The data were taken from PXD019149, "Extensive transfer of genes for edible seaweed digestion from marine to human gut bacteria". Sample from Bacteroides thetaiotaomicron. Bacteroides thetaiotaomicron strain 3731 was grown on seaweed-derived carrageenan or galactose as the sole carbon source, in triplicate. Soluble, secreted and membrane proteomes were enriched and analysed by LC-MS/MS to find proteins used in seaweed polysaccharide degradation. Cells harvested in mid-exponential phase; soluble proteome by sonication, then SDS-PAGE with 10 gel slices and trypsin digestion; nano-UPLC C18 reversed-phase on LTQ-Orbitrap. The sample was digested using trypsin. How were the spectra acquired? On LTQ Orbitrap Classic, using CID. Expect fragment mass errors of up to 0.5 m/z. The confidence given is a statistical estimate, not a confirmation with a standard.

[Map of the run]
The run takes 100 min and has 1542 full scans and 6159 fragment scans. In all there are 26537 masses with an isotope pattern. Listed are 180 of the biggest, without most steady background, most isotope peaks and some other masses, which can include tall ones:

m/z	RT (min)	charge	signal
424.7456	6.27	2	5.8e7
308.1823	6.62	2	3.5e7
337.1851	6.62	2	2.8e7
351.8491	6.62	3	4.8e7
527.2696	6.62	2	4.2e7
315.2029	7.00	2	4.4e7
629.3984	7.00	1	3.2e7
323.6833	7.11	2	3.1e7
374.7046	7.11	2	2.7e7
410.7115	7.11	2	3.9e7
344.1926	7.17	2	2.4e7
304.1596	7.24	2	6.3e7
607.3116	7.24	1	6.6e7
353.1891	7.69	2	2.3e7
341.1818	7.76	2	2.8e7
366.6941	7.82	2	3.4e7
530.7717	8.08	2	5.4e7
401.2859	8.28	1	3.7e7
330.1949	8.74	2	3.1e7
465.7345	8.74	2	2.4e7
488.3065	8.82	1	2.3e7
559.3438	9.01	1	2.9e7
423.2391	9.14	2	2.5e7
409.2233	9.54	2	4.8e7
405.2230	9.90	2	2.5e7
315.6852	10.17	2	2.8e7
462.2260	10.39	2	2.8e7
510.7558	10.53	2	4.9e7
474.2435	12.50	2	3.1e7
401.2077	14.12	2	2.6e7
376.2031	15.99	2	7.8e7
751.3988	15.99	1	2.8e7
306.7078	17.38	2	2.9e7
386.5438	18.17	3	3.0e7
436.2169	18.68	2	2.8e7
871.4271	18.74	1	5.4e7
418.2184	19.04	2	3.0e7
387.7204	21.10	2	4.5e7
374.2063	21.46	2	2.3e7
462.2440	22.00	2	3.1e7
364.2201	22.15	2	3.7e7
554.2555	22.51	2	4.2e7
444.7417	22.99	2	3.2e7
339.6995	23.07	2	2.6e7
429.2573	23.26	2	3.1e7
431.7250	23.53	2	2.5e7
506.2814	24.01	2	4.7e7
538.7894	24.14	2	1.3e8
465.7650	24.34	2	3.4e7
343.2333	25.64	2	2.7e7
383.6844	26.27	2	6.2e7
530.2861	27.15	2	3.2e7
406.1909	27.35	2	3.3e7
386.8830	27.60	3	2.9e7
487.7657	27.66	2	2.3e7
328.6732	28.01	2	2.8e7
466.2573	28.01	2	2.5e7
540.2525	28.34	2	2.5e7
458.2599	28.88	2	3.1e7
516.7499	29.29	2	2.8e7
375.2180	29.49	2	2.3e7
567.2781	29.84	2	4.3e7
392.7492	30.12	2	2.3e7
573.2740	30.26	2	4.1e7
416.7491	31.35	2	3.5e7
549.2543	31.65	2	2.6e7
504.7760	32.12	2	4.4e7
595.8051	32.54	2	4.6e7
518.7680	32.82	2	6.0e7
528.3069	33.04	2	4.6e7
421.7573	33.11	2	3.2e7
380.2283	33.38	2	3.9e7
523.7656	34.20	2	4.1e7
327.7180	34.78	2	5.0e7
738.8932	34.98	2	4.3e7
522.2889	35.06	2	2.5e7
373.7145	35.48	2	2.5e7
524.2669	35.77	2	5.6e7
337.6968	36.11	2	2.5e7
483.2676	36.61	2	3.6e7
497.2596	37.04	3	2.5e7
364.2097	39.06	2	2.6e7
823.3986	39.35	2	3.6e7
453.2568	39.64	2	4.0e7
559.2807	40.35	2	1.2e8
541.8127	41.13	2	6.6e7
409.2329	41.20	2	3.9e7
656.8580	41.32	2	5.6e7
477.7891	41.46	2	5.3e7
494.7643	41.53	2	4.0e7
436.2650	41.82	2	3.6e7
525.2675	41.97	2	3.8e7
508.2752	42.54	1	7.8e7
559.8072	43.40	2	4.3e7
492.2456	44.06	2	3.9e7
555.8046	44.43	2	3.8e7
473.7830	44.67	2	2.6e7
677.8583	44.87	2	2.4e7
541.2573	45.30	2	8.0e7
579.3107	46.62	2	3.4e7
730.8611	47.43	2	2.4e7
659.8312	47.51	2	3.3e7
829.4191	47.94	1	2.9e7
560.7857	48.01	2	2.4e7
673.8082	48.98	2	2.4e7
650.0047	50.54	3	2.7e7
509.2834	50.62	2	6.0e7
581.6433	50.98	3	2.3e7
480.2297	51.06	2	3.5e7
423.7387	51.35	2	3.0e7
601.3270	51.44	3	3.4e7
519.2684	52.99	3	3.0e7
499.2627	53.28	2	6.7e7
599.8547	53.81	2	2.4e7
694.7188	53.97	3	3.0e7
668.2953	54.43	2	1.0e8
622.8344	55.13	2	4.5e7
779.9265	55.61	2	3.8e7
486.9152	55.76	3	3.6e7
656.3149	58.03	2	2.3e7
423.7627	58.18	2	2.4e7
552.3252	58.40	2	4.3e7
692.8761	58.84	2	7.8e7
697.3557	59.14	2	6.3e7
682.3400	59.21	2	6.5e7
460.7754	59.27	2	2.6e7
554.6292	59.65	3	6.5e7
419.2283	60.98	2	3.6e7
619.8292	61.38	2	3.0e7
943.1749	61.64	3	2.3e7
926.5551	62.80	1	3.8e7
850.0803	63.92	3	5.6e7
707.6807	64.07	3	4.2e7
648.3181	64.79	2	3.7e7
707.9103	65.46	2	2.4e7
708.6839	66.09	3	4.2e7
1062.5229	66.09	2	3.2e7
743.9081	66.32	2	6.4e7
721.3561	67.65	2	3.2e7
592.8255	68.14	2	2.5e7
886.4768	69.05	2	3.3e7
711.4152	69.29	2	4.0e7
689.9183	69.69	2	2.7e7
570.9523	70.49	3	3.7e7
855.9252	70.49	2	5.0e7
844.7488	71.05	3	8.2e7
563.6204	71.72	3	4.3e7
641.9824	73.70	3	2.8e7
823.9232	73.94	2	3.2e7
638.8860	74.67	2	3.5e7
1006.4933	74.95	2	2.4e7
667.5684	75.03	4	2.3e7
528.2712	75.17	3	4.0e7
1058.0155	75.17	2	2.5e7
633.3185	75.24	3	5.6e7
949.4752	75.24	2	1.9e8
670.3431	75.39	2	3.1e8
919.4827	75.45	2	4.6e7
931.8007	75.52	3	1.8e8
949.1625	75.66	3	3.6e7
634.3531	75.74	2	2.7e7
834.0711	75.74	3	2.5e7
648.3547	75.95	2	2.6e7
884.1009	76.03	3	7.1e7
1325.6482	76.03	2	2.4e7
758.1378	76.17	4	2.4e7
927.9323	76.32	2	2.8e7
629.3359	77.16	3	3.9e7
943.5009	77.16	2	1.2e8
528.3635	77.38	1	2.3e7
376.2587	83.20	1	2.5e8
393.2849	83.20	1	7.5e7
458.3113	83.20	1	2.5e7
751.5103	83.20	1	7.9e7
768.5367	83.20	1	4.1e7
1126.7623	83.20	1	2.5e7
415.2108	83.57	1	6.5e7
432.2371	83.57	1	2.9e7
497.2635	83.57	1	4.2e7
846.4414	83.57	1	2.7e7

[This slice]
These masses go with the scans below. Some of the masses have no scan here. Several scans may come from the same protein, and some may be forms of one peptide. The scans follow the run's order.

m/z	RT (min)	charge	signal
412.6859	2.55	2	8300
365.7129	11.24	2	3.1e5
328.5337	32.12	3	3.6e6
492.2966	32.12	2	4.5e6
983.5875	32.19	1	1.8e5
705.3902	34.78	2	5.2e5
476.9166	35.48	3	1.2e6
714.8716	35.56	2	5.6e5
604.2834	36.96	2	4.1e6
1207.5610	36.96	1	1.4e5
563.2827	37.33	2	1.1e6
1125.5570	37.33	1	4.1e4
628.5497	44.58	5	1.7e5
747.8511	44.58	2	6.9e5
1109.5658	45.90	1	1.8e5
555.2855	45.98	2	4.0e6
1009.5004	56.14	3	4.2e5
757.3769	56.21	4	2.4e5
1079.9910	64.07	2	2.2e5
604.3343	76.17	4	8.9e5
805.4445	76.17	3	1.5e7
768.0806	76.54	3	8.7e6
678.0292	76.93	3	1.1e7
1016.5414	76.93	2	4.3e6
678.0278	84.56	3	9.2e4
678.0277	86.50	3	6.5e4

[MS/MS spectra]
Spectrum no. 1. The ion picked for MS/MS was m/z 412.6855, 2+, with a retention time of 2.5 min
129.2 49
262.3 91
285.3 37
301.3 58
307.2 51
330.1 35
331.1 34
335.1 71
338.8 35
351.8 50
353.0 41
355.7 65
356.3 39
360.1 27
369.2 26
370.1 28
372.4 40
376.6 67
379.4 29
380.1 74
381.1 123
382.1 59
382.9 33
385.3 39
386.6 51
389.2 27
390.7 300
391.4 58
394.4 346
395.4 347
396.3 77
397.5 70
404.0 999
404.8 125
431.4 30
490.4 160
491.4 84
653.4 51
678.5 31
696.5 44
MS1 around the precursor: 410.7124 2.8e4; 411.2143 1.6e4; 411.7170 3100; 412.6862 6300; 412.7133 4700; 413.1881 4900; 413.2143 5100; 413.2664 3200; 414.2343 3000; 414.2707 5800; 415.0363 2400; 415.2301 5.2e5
Candidate: GGGYNNSR (very high)
Peak annotations: 262.3 = y2, 404.0 = p-H2O^2, 431.4 = b5-H2O, 490.4 = y4, 653.4 = y5

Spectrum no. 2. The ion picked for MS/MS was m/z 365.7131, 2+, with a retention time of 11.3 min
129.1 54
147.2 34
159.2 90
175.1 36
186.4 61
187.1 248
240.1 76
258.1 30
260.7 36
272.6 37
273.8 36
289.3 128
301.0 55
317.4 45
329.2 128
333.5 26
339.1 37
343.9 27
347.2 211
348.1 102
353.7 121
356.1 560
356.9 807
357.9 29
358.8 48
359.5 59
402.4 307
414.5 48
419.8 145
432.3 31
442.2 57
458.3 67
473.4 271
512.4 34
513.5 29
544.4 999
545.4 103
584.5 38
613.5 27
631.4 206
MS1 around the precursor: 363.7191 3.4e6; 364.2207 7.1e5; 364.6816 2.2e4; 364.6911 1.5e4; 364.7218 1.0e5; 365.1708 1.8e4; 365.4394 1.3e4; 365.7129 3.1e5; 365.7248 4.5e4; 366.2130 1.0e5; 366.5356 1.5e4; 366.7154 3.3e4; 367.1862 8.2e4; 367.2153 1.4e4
Candidate: VSAAINR (very high)
Peak annotations: 159.2 = a2, 175.1 = y1, 187.1 = b2, 240.1 = b3-H2O, 258.1 = b3, 289.3 = y2, 329.2 = b4, 356.9 = p-H2O^2, 402.4 = y3, 442.2 = b5, 473.4 = y4, 544.4 = y5, 545.4 = y5 isotope, 613.5 = y6-H2O, 631.4 = y6

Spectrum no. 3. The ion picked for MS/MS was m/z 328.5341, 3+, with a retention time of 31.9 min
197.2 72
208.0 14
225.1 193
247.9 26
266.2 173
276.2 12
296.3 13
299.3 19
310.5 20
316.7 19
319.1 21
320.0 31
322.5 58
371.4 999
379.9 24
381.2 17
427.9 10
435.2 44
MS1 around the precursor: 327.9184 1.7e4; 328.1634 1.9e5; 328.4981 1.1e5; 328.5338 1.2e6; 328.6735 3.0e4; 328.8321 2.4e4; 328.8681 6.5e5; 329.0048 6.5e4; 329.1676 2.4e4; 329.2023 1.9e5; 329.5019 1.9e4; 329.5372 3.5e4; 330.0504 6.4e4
Candidate: EIPIRVEK (very high)
Peak annotations: 225.1 = b2-H2O, 266.2 = y4^2, 371.4 = y6^2, 435.2 = b4-H2O

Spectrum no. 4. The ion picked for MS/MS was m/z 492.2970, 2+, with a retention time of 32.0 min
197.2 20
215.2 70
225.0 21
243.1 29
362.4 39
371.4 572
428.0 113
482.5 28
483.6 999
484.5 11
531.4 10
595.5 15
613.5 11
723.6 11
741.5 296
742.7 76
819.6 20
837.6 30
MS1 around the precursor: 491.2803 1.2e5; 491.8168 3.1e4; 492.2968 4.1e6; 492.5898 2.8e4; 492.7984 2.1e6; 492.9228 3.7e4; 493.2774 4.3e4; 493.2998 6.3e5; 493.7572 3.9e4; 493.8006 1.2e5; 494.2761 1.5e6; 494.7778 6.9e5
Candidate: EIPIRVEK (very high)
Peak annotations: 215.2 = a2, 225.0 = b2-H2O, 243.1 = b2, 362.4 = y6-H2O^2, 371.4 = y6^2, 428.0 = y7^2, 483.6 = p-H2O^2, 741.5 = y6, 742.7 = y6 isotope, 819.6 = b7-H2O

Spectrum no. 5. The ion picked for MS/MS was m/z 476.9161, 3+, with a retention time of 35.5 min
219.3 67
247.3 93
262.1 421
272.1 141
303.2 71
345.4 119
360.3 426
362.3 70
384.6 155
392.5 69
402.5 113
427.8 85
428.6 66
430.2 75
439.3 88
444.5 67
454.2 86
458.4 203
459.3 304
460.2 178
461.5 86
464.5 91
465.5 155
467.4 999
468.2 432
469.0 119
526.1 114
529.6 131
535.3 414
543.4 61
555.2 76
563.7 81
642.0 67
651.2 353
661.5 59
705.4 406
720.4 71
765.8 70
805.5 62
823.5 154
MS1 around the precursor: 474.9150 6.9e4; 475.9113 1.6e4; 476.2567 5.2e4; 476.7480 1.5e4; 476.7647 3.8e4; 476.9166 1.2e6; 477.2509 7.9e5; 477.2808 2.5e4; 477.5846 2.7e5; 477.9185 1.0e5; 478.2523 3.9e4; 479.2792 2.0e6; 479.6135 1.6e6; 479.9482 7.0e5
Candidate: RGDMNSPVLVGGAR (high)
Peak annotations: 303.2 = y3, 360.3 = y4, 384.6 = y8^2, 459.3 = y5, 535.3 = b10^2, 563.7 = b11^2, 661.5 = b6

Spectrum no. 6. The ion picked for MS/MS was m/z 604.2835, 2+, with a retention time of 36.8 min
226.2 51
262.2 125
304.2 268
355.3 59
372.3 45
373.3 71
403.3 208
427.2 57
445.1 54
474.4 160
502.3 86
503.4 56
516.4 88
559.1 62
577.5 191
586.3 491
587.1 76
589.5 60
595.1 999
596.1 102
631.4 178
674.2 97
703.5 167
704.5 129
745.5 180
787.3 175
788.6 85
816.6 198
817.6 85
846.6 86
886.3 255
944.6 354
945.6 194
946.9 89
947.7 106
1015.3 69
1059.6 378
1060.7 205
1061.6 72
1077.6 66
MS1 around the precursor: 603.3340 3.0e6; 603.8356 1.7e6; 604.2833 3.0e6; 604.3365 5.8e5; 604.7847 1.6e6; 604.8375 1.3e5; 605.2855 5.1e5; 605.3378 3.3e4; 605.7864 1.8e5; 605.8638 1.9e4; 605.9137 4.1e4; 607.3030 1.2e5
Candidate: EMTTNDLVER (very high)
Peak annotations: 304.2 = y2, 373.3 = y6^2, 403.3 = y3, 474.4 = y8^2, 516.4 = y4, 577.5 = b5, 595.1 = p-H2O^2, 631.4 = y5, 745.5 = y6, 846.6 = y7, 947.7 = y8

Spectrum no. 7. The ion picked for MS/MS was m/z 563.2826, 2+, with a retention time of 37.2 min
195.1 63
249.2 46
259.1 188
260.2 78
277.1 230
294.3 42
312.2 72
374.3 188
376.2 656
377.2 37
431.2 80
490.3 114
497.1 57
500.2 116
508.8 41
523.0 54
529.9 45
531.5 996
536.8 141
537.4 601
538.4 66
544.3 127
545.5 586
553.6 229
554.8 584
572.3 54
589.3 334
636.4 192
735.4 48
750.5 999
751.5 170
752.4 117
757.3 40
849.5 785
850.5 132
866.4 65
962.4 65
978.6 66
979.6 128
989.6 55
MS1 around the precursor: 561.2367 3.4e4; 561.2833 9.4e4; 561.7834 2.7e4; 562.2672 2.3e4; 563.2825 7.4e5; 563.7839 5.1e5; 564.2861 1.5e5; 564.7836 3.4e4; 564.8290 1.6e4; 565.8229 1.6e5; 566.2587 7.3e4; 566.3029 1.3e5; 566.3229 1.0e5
Candidate: M(ox)EVNVYNIK (very high)
Peak annotations: 249.2 = a2, 259.1 = b2-H2O, 277.1 = b2, 374.3 = y3, 376.2 = b3, 377.2 = b3 isotope, 490.3 = b4, 537.4 = y4, 538.4 = y4 isotope, 554.8 = p-H2O^2, 572.3 = b5-NH3, 589.3 = b5, 636.4 = y5, 735.4 = b6-NH3, 750.5 = y6, 751.5 = y6 isotope, 752.4 = b6, 849.5 = y7, 850.5 = y7 isotope, 866.4 = b7, 962.4 = b8-NH3, 978.6 = y8, 979.6 = b8

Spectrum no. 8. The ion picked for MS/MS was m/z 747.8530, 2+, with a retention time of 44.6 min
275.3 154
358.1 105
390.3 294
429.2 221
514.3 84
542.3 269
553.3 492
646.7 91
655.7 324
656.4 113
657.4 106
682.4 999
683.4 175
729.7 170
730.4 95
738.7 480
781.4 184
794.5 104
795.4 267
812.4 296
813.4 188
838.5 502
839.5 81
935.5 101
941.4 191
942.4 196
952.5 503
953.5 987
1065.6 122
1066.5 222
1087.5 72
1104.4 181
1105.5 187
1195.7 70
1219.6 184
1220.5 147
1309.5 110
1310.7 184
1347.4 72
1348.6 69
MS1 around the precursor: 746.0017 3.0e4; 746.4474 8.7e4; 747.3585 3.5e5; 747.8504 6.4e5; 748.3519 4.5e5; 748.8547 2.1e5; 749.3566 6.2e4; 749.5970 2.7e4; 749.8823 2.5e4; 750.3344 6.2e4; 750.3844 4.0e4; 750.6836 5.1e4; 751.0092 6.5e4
Candidate: AIDELN(deam)GVEYDQK (very high)
Peak annotations: 275.3 = y2, 390.3 = y3, 429.2 = b4, 514.3 = a5, 542.3 = b5, 553.3 = y4, 655.7 = y11^2, 682.4 = y5, 683.4 = y5 isotope, 738.7 = p-H2O^2, 781.4 = y6, 795.4 = b8-H2O, 838.5 = y7, 839.5 = y7 isotope, 935.5 = y8-H2O, 942.4 = b9, 953.5 = y8, 1066.5 = y9, 1087.5 = b10-H2O, 1105.5 = b10, 1195.7 = y10, 1310.7 = y11, 1348.6 = b12

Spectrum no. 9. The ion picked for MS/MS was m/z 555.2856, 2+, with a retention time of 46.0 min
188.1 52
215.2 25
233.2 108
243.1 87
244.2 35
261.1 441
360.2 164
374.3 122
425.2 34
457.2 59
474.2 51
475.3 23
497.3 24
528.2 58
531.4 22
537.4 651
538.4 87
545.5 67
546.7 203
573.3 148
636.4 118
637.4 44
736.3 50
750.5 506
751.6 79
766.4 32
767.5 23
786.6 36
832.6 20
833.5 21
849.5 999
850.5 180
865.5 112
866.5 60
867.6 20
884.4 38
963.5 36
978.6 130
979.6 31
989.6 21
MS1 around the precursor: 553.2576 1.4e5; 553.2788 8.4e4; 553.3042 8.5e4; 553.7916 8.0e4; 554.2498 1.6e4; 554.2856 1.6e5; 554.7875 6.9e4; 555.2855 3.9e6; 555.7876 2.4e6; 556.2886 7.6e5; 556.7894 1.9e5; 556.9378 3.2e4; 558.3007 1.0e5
Compared with scan 7, this peptide measures about 15.99 Da lighter. Shared peaks include that scan's y3, y4, y5, y6, y7 and y8. Moved by the same mass: scan 7's b2 to 261.1, b3 to 360.2, b4 to 474.2, b5 to 573.3, b6 to 736.3.
Candidate: MEVNVYNIK (very high)
Peak annotations: 233.2 = a2, 243.1 = b2-H2O, 261.1 = b2, 360.2 = b3, 374.3 = y3, 425.2 = y7^2, 457.2 = b4-NH3, 474.2 = b4, 537.4 = y4, 538.4 = y4 isotope, 573.3 = b5, 636.4 = y5, 637.4 = y5 isotope, 736.3 = b6, 750.5 = y6, 751.6 = y6 isotope, 833.5 = b7-NH3, 849.5 = y7, 963.5 = b8, 978.6 = y8, 979.6 = y8 isotope

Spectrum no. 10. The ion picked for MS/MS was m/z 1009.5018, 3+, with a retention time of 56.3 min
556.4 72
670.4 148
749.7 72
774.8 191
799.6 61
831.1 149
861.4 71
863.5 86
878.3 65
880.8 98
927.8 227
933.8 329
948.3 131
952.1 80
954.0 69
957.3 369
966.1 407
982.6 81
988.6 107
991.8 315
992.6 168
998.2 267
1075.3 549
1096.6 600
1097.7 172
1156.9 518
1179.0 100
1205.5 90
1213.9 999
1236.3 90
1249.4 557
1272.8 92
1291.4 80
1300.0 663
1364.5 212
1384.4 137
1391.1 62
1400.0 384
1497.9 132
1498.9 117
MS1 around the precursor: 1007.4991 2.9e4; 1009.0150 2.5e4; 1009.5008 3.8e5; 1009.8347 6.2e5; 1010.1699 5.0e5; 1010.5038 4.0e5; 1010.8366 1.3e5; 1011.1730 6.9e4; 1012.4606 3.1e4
Candidate: VEAETANYNQM(ox)VINHSISPLENPAQIK (very high)
Peak annotations: 556.4 = y5, 670.4 = y6, 774.8 = y14^2, 799.6 = y7, 831.1 = y15^2, 861.4 = b8-NH3, 878.3 = b8, 880.8 = y16^2, 933.8 = y25^3, 954.0 = y17^2, 966.1 = b17^2, 1075.3 = y19^2, 1096.6 = y10, 1097.7 = y10 isotope, 1156.9 = y20^2, 1179.0 = b21^2, 1213.9 = y21^2, 1236.3 = b22^2, 1249.4 = y22^2, 1300.0 = y23^2, 1364.5 = y24^2, 1384.4 = b25^2, 1400.0 = y25^2

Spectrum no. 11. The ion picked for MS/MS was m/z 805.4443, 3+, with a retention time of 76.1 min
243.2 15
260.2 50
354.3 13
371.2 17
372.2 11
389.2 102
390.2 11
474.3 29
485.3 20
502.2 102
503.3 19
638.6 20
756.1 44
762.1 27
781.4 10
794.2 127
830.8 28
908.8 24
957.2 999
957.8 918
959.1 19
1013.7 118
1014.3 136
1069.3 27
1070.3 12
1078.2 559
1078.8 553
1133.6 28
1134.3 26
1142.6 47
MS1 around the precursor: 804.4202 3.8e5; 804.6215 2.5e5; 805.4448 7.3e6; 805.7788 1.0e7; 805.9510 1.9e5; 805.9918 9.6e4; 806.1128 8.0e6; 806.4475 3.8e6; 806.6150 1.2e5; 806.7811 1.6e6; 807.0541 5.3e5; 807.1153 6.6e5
Candidate: MQEIPGVVATETLISLEQSIKK (high)
Peak annotations: 260.2 = b2, 389.2 = b3, 390.2 = b3 isotope, 474.3 = a4, 502.2 = b4, 503.3 = b4 isotope, 638.6 = y18^3, 762.1 = y21^3, 830.8 = y15^2, 908.8 = y17^2, 957.2 = y18^2, 1013.7 = y19^2, 1069.3 = y20-H2O^2, 1078.2 = y20^2, 1142.6 = y21^2

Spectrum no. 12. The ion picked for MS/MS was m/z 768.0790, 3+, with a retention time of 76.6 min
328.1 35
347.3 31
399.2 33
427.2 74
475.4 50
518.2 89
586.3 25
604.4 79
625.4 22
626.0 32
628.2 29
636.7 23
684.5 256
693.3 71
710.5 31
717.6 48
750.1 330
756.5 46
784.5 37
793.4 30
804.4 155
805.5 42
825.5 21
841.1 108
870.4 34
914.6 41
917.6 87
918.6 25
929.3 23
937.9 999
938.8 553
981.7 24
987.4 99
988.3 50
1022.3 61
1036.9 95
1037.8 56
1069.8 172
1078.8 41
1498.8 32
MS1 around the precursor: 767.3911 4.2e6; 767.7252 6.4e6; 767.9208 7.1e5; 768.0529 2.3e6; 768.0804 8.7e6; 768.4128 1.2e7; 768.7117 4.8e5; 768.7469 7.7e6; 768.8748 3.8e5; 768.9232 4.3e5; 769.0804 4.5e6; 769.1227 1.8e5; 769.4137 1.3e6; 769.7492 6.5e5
Candidate: M(ox)QEIPGVVATETLISLEQSIK (high)
Peak annotations: 347.3 = y3, 475.4 = y4, 518.2 = b4, 604.4 = y5, 684.5 = b13-H2O^2, 750.1 = b14^2, 784.5 = b15-H2O^2, 793.4 = b15^2, 804.4 = y7, 805.5 = y7 isotope, 841.1 = b16-H2O^2, 870.4 = b8, 914.6 = b17^2, 917.6 = y8, 918.6 = y8 isotope, 1022.3 = b19^2, 1069.8 = b20-H2O^2 or y20-NH3^2, 1498.8 = b14

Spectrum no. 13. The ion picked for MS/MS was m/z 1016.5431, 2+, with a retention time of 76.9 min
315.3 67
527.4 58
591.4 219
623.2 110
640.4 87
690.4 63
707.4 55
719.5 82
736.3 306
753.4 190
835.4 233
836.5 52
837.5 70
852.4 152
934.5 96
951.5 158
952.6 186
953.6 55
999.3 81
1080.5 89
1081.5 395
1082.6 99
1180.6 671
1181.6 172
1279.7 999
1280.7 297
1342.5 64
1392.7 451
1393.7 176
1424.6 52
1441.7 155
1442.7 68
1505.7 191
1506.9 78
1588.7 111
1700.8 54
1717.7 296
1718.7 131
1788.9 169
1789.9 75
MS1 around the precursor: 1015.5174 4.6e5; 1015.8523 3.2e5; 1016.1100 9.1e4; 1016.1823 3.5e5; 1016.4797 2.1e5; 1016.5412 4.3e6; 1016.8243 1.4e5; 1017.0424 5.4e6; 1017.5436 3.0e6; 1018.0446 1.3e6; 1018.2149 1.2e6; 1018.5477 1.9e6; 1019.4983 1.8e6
Candidate: VQNNALIVVEDFVFEAPK (very high)
Peak annotations: 315.3 = y3, 527.4 = b5, 591.4 = y5, 623.2 = b6-NH3, 640.4 = b6, 690.4 = y6, 736.3 = b7-NH3, 753.4 = b7, 835.4 = b8-NH3, 836.5 = b8-NH3 isotope, 837.5 = y7, 852.4 = b8, 934.5 = b9-NH3 or y8-H2O, 951.5 = b9, 952.6 = y8, 953.6 = y8 isotope, 1080.5 = b10, 1081.5 = y9, 1082.6 = y9 isotope, 1180.6 = y10, 1181.6 = y10 isotope, 1279.7 = y11, 1280.7 = y11 isotope, 1342.5 = b12, 1392.7 = y12, 1393.7 = y12 isotope, 1424.6 = b13-NH3, 1441.7 = b13, 1442.7 = b13 isotope, 1505.7 = y13, 1506.9 = y13 isotope, 1588.7 = b14, 1700.8 = b15-NH3, 1717.7 = b15, 1718.7 = b15 isotope, 1788.9 = b16, 1789.9 = b16 isotope

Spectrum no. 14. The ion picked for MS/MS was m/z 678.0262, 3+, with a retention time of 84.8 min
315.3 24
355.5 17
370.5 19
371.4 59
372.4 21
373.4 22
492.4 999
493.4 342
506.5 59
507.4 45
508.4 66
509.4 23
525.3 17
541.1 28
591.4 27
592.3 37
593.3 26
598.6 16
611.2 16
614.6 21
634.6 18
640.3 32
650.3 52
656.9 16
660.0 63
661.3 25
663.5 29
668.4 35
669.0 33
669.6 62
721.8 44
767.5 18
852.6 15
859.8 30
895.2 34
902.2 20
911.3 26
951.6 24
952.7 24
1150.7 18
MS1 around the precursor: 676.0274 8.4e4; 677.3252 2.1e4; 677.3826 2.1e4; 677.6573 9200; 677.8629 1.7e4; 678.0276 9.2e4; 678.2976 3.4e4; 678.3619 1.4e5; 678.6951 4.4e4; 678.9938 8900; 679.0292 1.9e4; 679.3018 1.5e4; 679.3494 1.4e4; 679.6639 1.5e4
The same neutral mass as scan 13, in a different charge state, but 8 min later. Recurring here: that scan's b8, b9, y3 and y5.
Candidate: VQNNALIVVEDFVFEAPK (high)
Peak annotations: 315.3 = y3, 591.4 = y5, 852.6 = b8, 859.8 = b15^2, 895.2 = b16^2, 951.6 = b9

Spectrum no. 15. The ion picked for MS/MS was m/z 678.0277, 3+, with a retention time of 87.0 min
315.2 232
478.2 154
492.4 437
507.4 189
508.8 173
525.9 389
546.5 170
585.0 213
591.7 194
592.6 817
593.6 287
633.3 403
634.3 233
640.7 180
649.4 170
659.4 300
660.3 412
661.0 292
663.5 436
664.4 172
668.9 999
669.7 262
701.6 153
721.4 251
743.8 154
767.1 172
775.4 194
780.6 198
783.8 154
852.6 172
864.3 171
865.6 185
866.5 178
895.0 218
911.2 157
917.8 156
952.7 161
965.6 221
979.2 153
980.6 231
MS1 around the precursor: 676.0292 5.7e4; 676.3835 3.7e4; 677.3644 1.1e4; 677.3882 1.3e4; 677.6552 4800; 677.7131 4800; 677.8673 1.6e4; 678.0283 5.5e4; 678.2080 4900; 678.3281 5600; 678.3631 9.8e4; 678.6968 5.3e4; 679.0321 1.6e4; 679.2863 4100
Same neutral mass as scan 13, in a different charge state, but 10 min later. Shared peaks include that scan's b8, y5 and y8.
Candidate: VQNNALIVVEDFVFEAPK (high)
Peak annotations: 591.7 = y5, 640.7 = b6 or y11^2, 852.6 = b8, 952.7 = y8

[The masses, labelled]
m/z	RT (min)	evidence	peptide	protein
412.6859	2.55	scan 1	GGGYNNSR	RNA-binding protein (A0A0N7I9P9)
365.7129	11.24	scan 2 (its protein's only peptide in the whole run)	VSAAINR	ohrR (rests on one peptide)
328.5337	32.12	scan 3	EIPIRVEK	Transcriptional regulator (A0A0P0F8W2)
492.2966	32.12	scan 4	EIPIRVEK	Transcriptional regulator (A0A0P0F8W2)
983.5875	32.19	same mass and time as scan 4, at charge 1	EIPIRVEK	Transcriptional regulator (A0A0P0F8W2)
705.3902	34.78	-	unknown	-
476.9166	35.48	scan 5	RGDMNSPVLVGGAR	rplD
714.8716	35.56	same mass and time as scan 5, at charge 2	RGDMNSPVLVGGAR	rplD
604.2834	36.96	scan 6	EMTTNDLVER	rpmC
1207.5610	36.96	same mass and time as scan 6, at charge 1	EMTTNDLVER	rpmC
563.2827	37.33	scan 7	M(ox)EVNVYNIK	rplD
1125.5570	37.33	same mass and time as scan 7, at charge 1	M(ox)EVNVYNIK	rplD
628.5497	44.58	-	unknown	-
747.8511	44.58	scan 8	AIDELN(deam)GVEYDQK	RNA-binding protein (A0A0N7I9P9)
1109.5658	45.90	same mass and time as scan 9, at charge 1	MEVNVYNIK	rplD
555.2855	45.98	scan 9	MEVNVYNIK	rplD
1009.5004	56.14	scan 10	VEAETANYNQM(ox)VINHSISPLENPAQIK	rpmC
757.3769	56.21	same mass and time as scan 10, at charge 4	VEAETANYNQM(ox)VINHSISPLENPAQIK	rpmC
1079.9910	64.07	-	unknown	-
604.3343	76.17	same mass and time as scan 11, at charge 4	MQEIPGVVATETLISLEQSIKK	Transcriptional regulator (A0A0P0F8W2)
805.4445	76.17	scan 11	MQEIPGVVATETLISLEQSIKK	Transcriptional regulator (A0A0P0F8W2)
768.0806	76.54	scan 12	M(ox)QEIPGVVATETLISLEQSIK	Transcriptional regulator (A0A0P0F8W2)
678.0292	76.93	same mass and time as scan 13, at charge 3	VQNNALIVVEDFVFEAPK	rplD
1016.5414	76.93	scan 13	VQNNALIVVEDFVFEAPK	rplD
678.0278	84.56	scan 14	VQNNALIVVEDFVFEAPK	rplD
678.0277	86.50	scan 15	VQNNALIVVEDFVFEAPK	rplD

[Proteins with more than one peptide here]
- Scans 1 and 8: 2 peptides of RNA-binding protein (BatF92_32320, A0A0N7I9P9). These scans cover residues 58-70 and 91-98 of its 100 residues.
- Scans 3, 4, 11 and 12: 3 peptides of Transcriptional regulator (asnC_2, A0A0P0F8W2). These scans cover residues 125-154 of its 154 residues.
- Scans 5, 7, 9, 13, 14 and 15: 3 peptides of Large ribosomal subunit protein uL4 (rplD, Q8A477). These scans cover residues 1-9, 75-88 and 118-135 of its 208 residues.
- Scans 6 and 10: 2 peptides of Large ribosomal subunit protein uL29 (rpmC, Q8A484). These scans cover residues 8-44 of its 65 residues.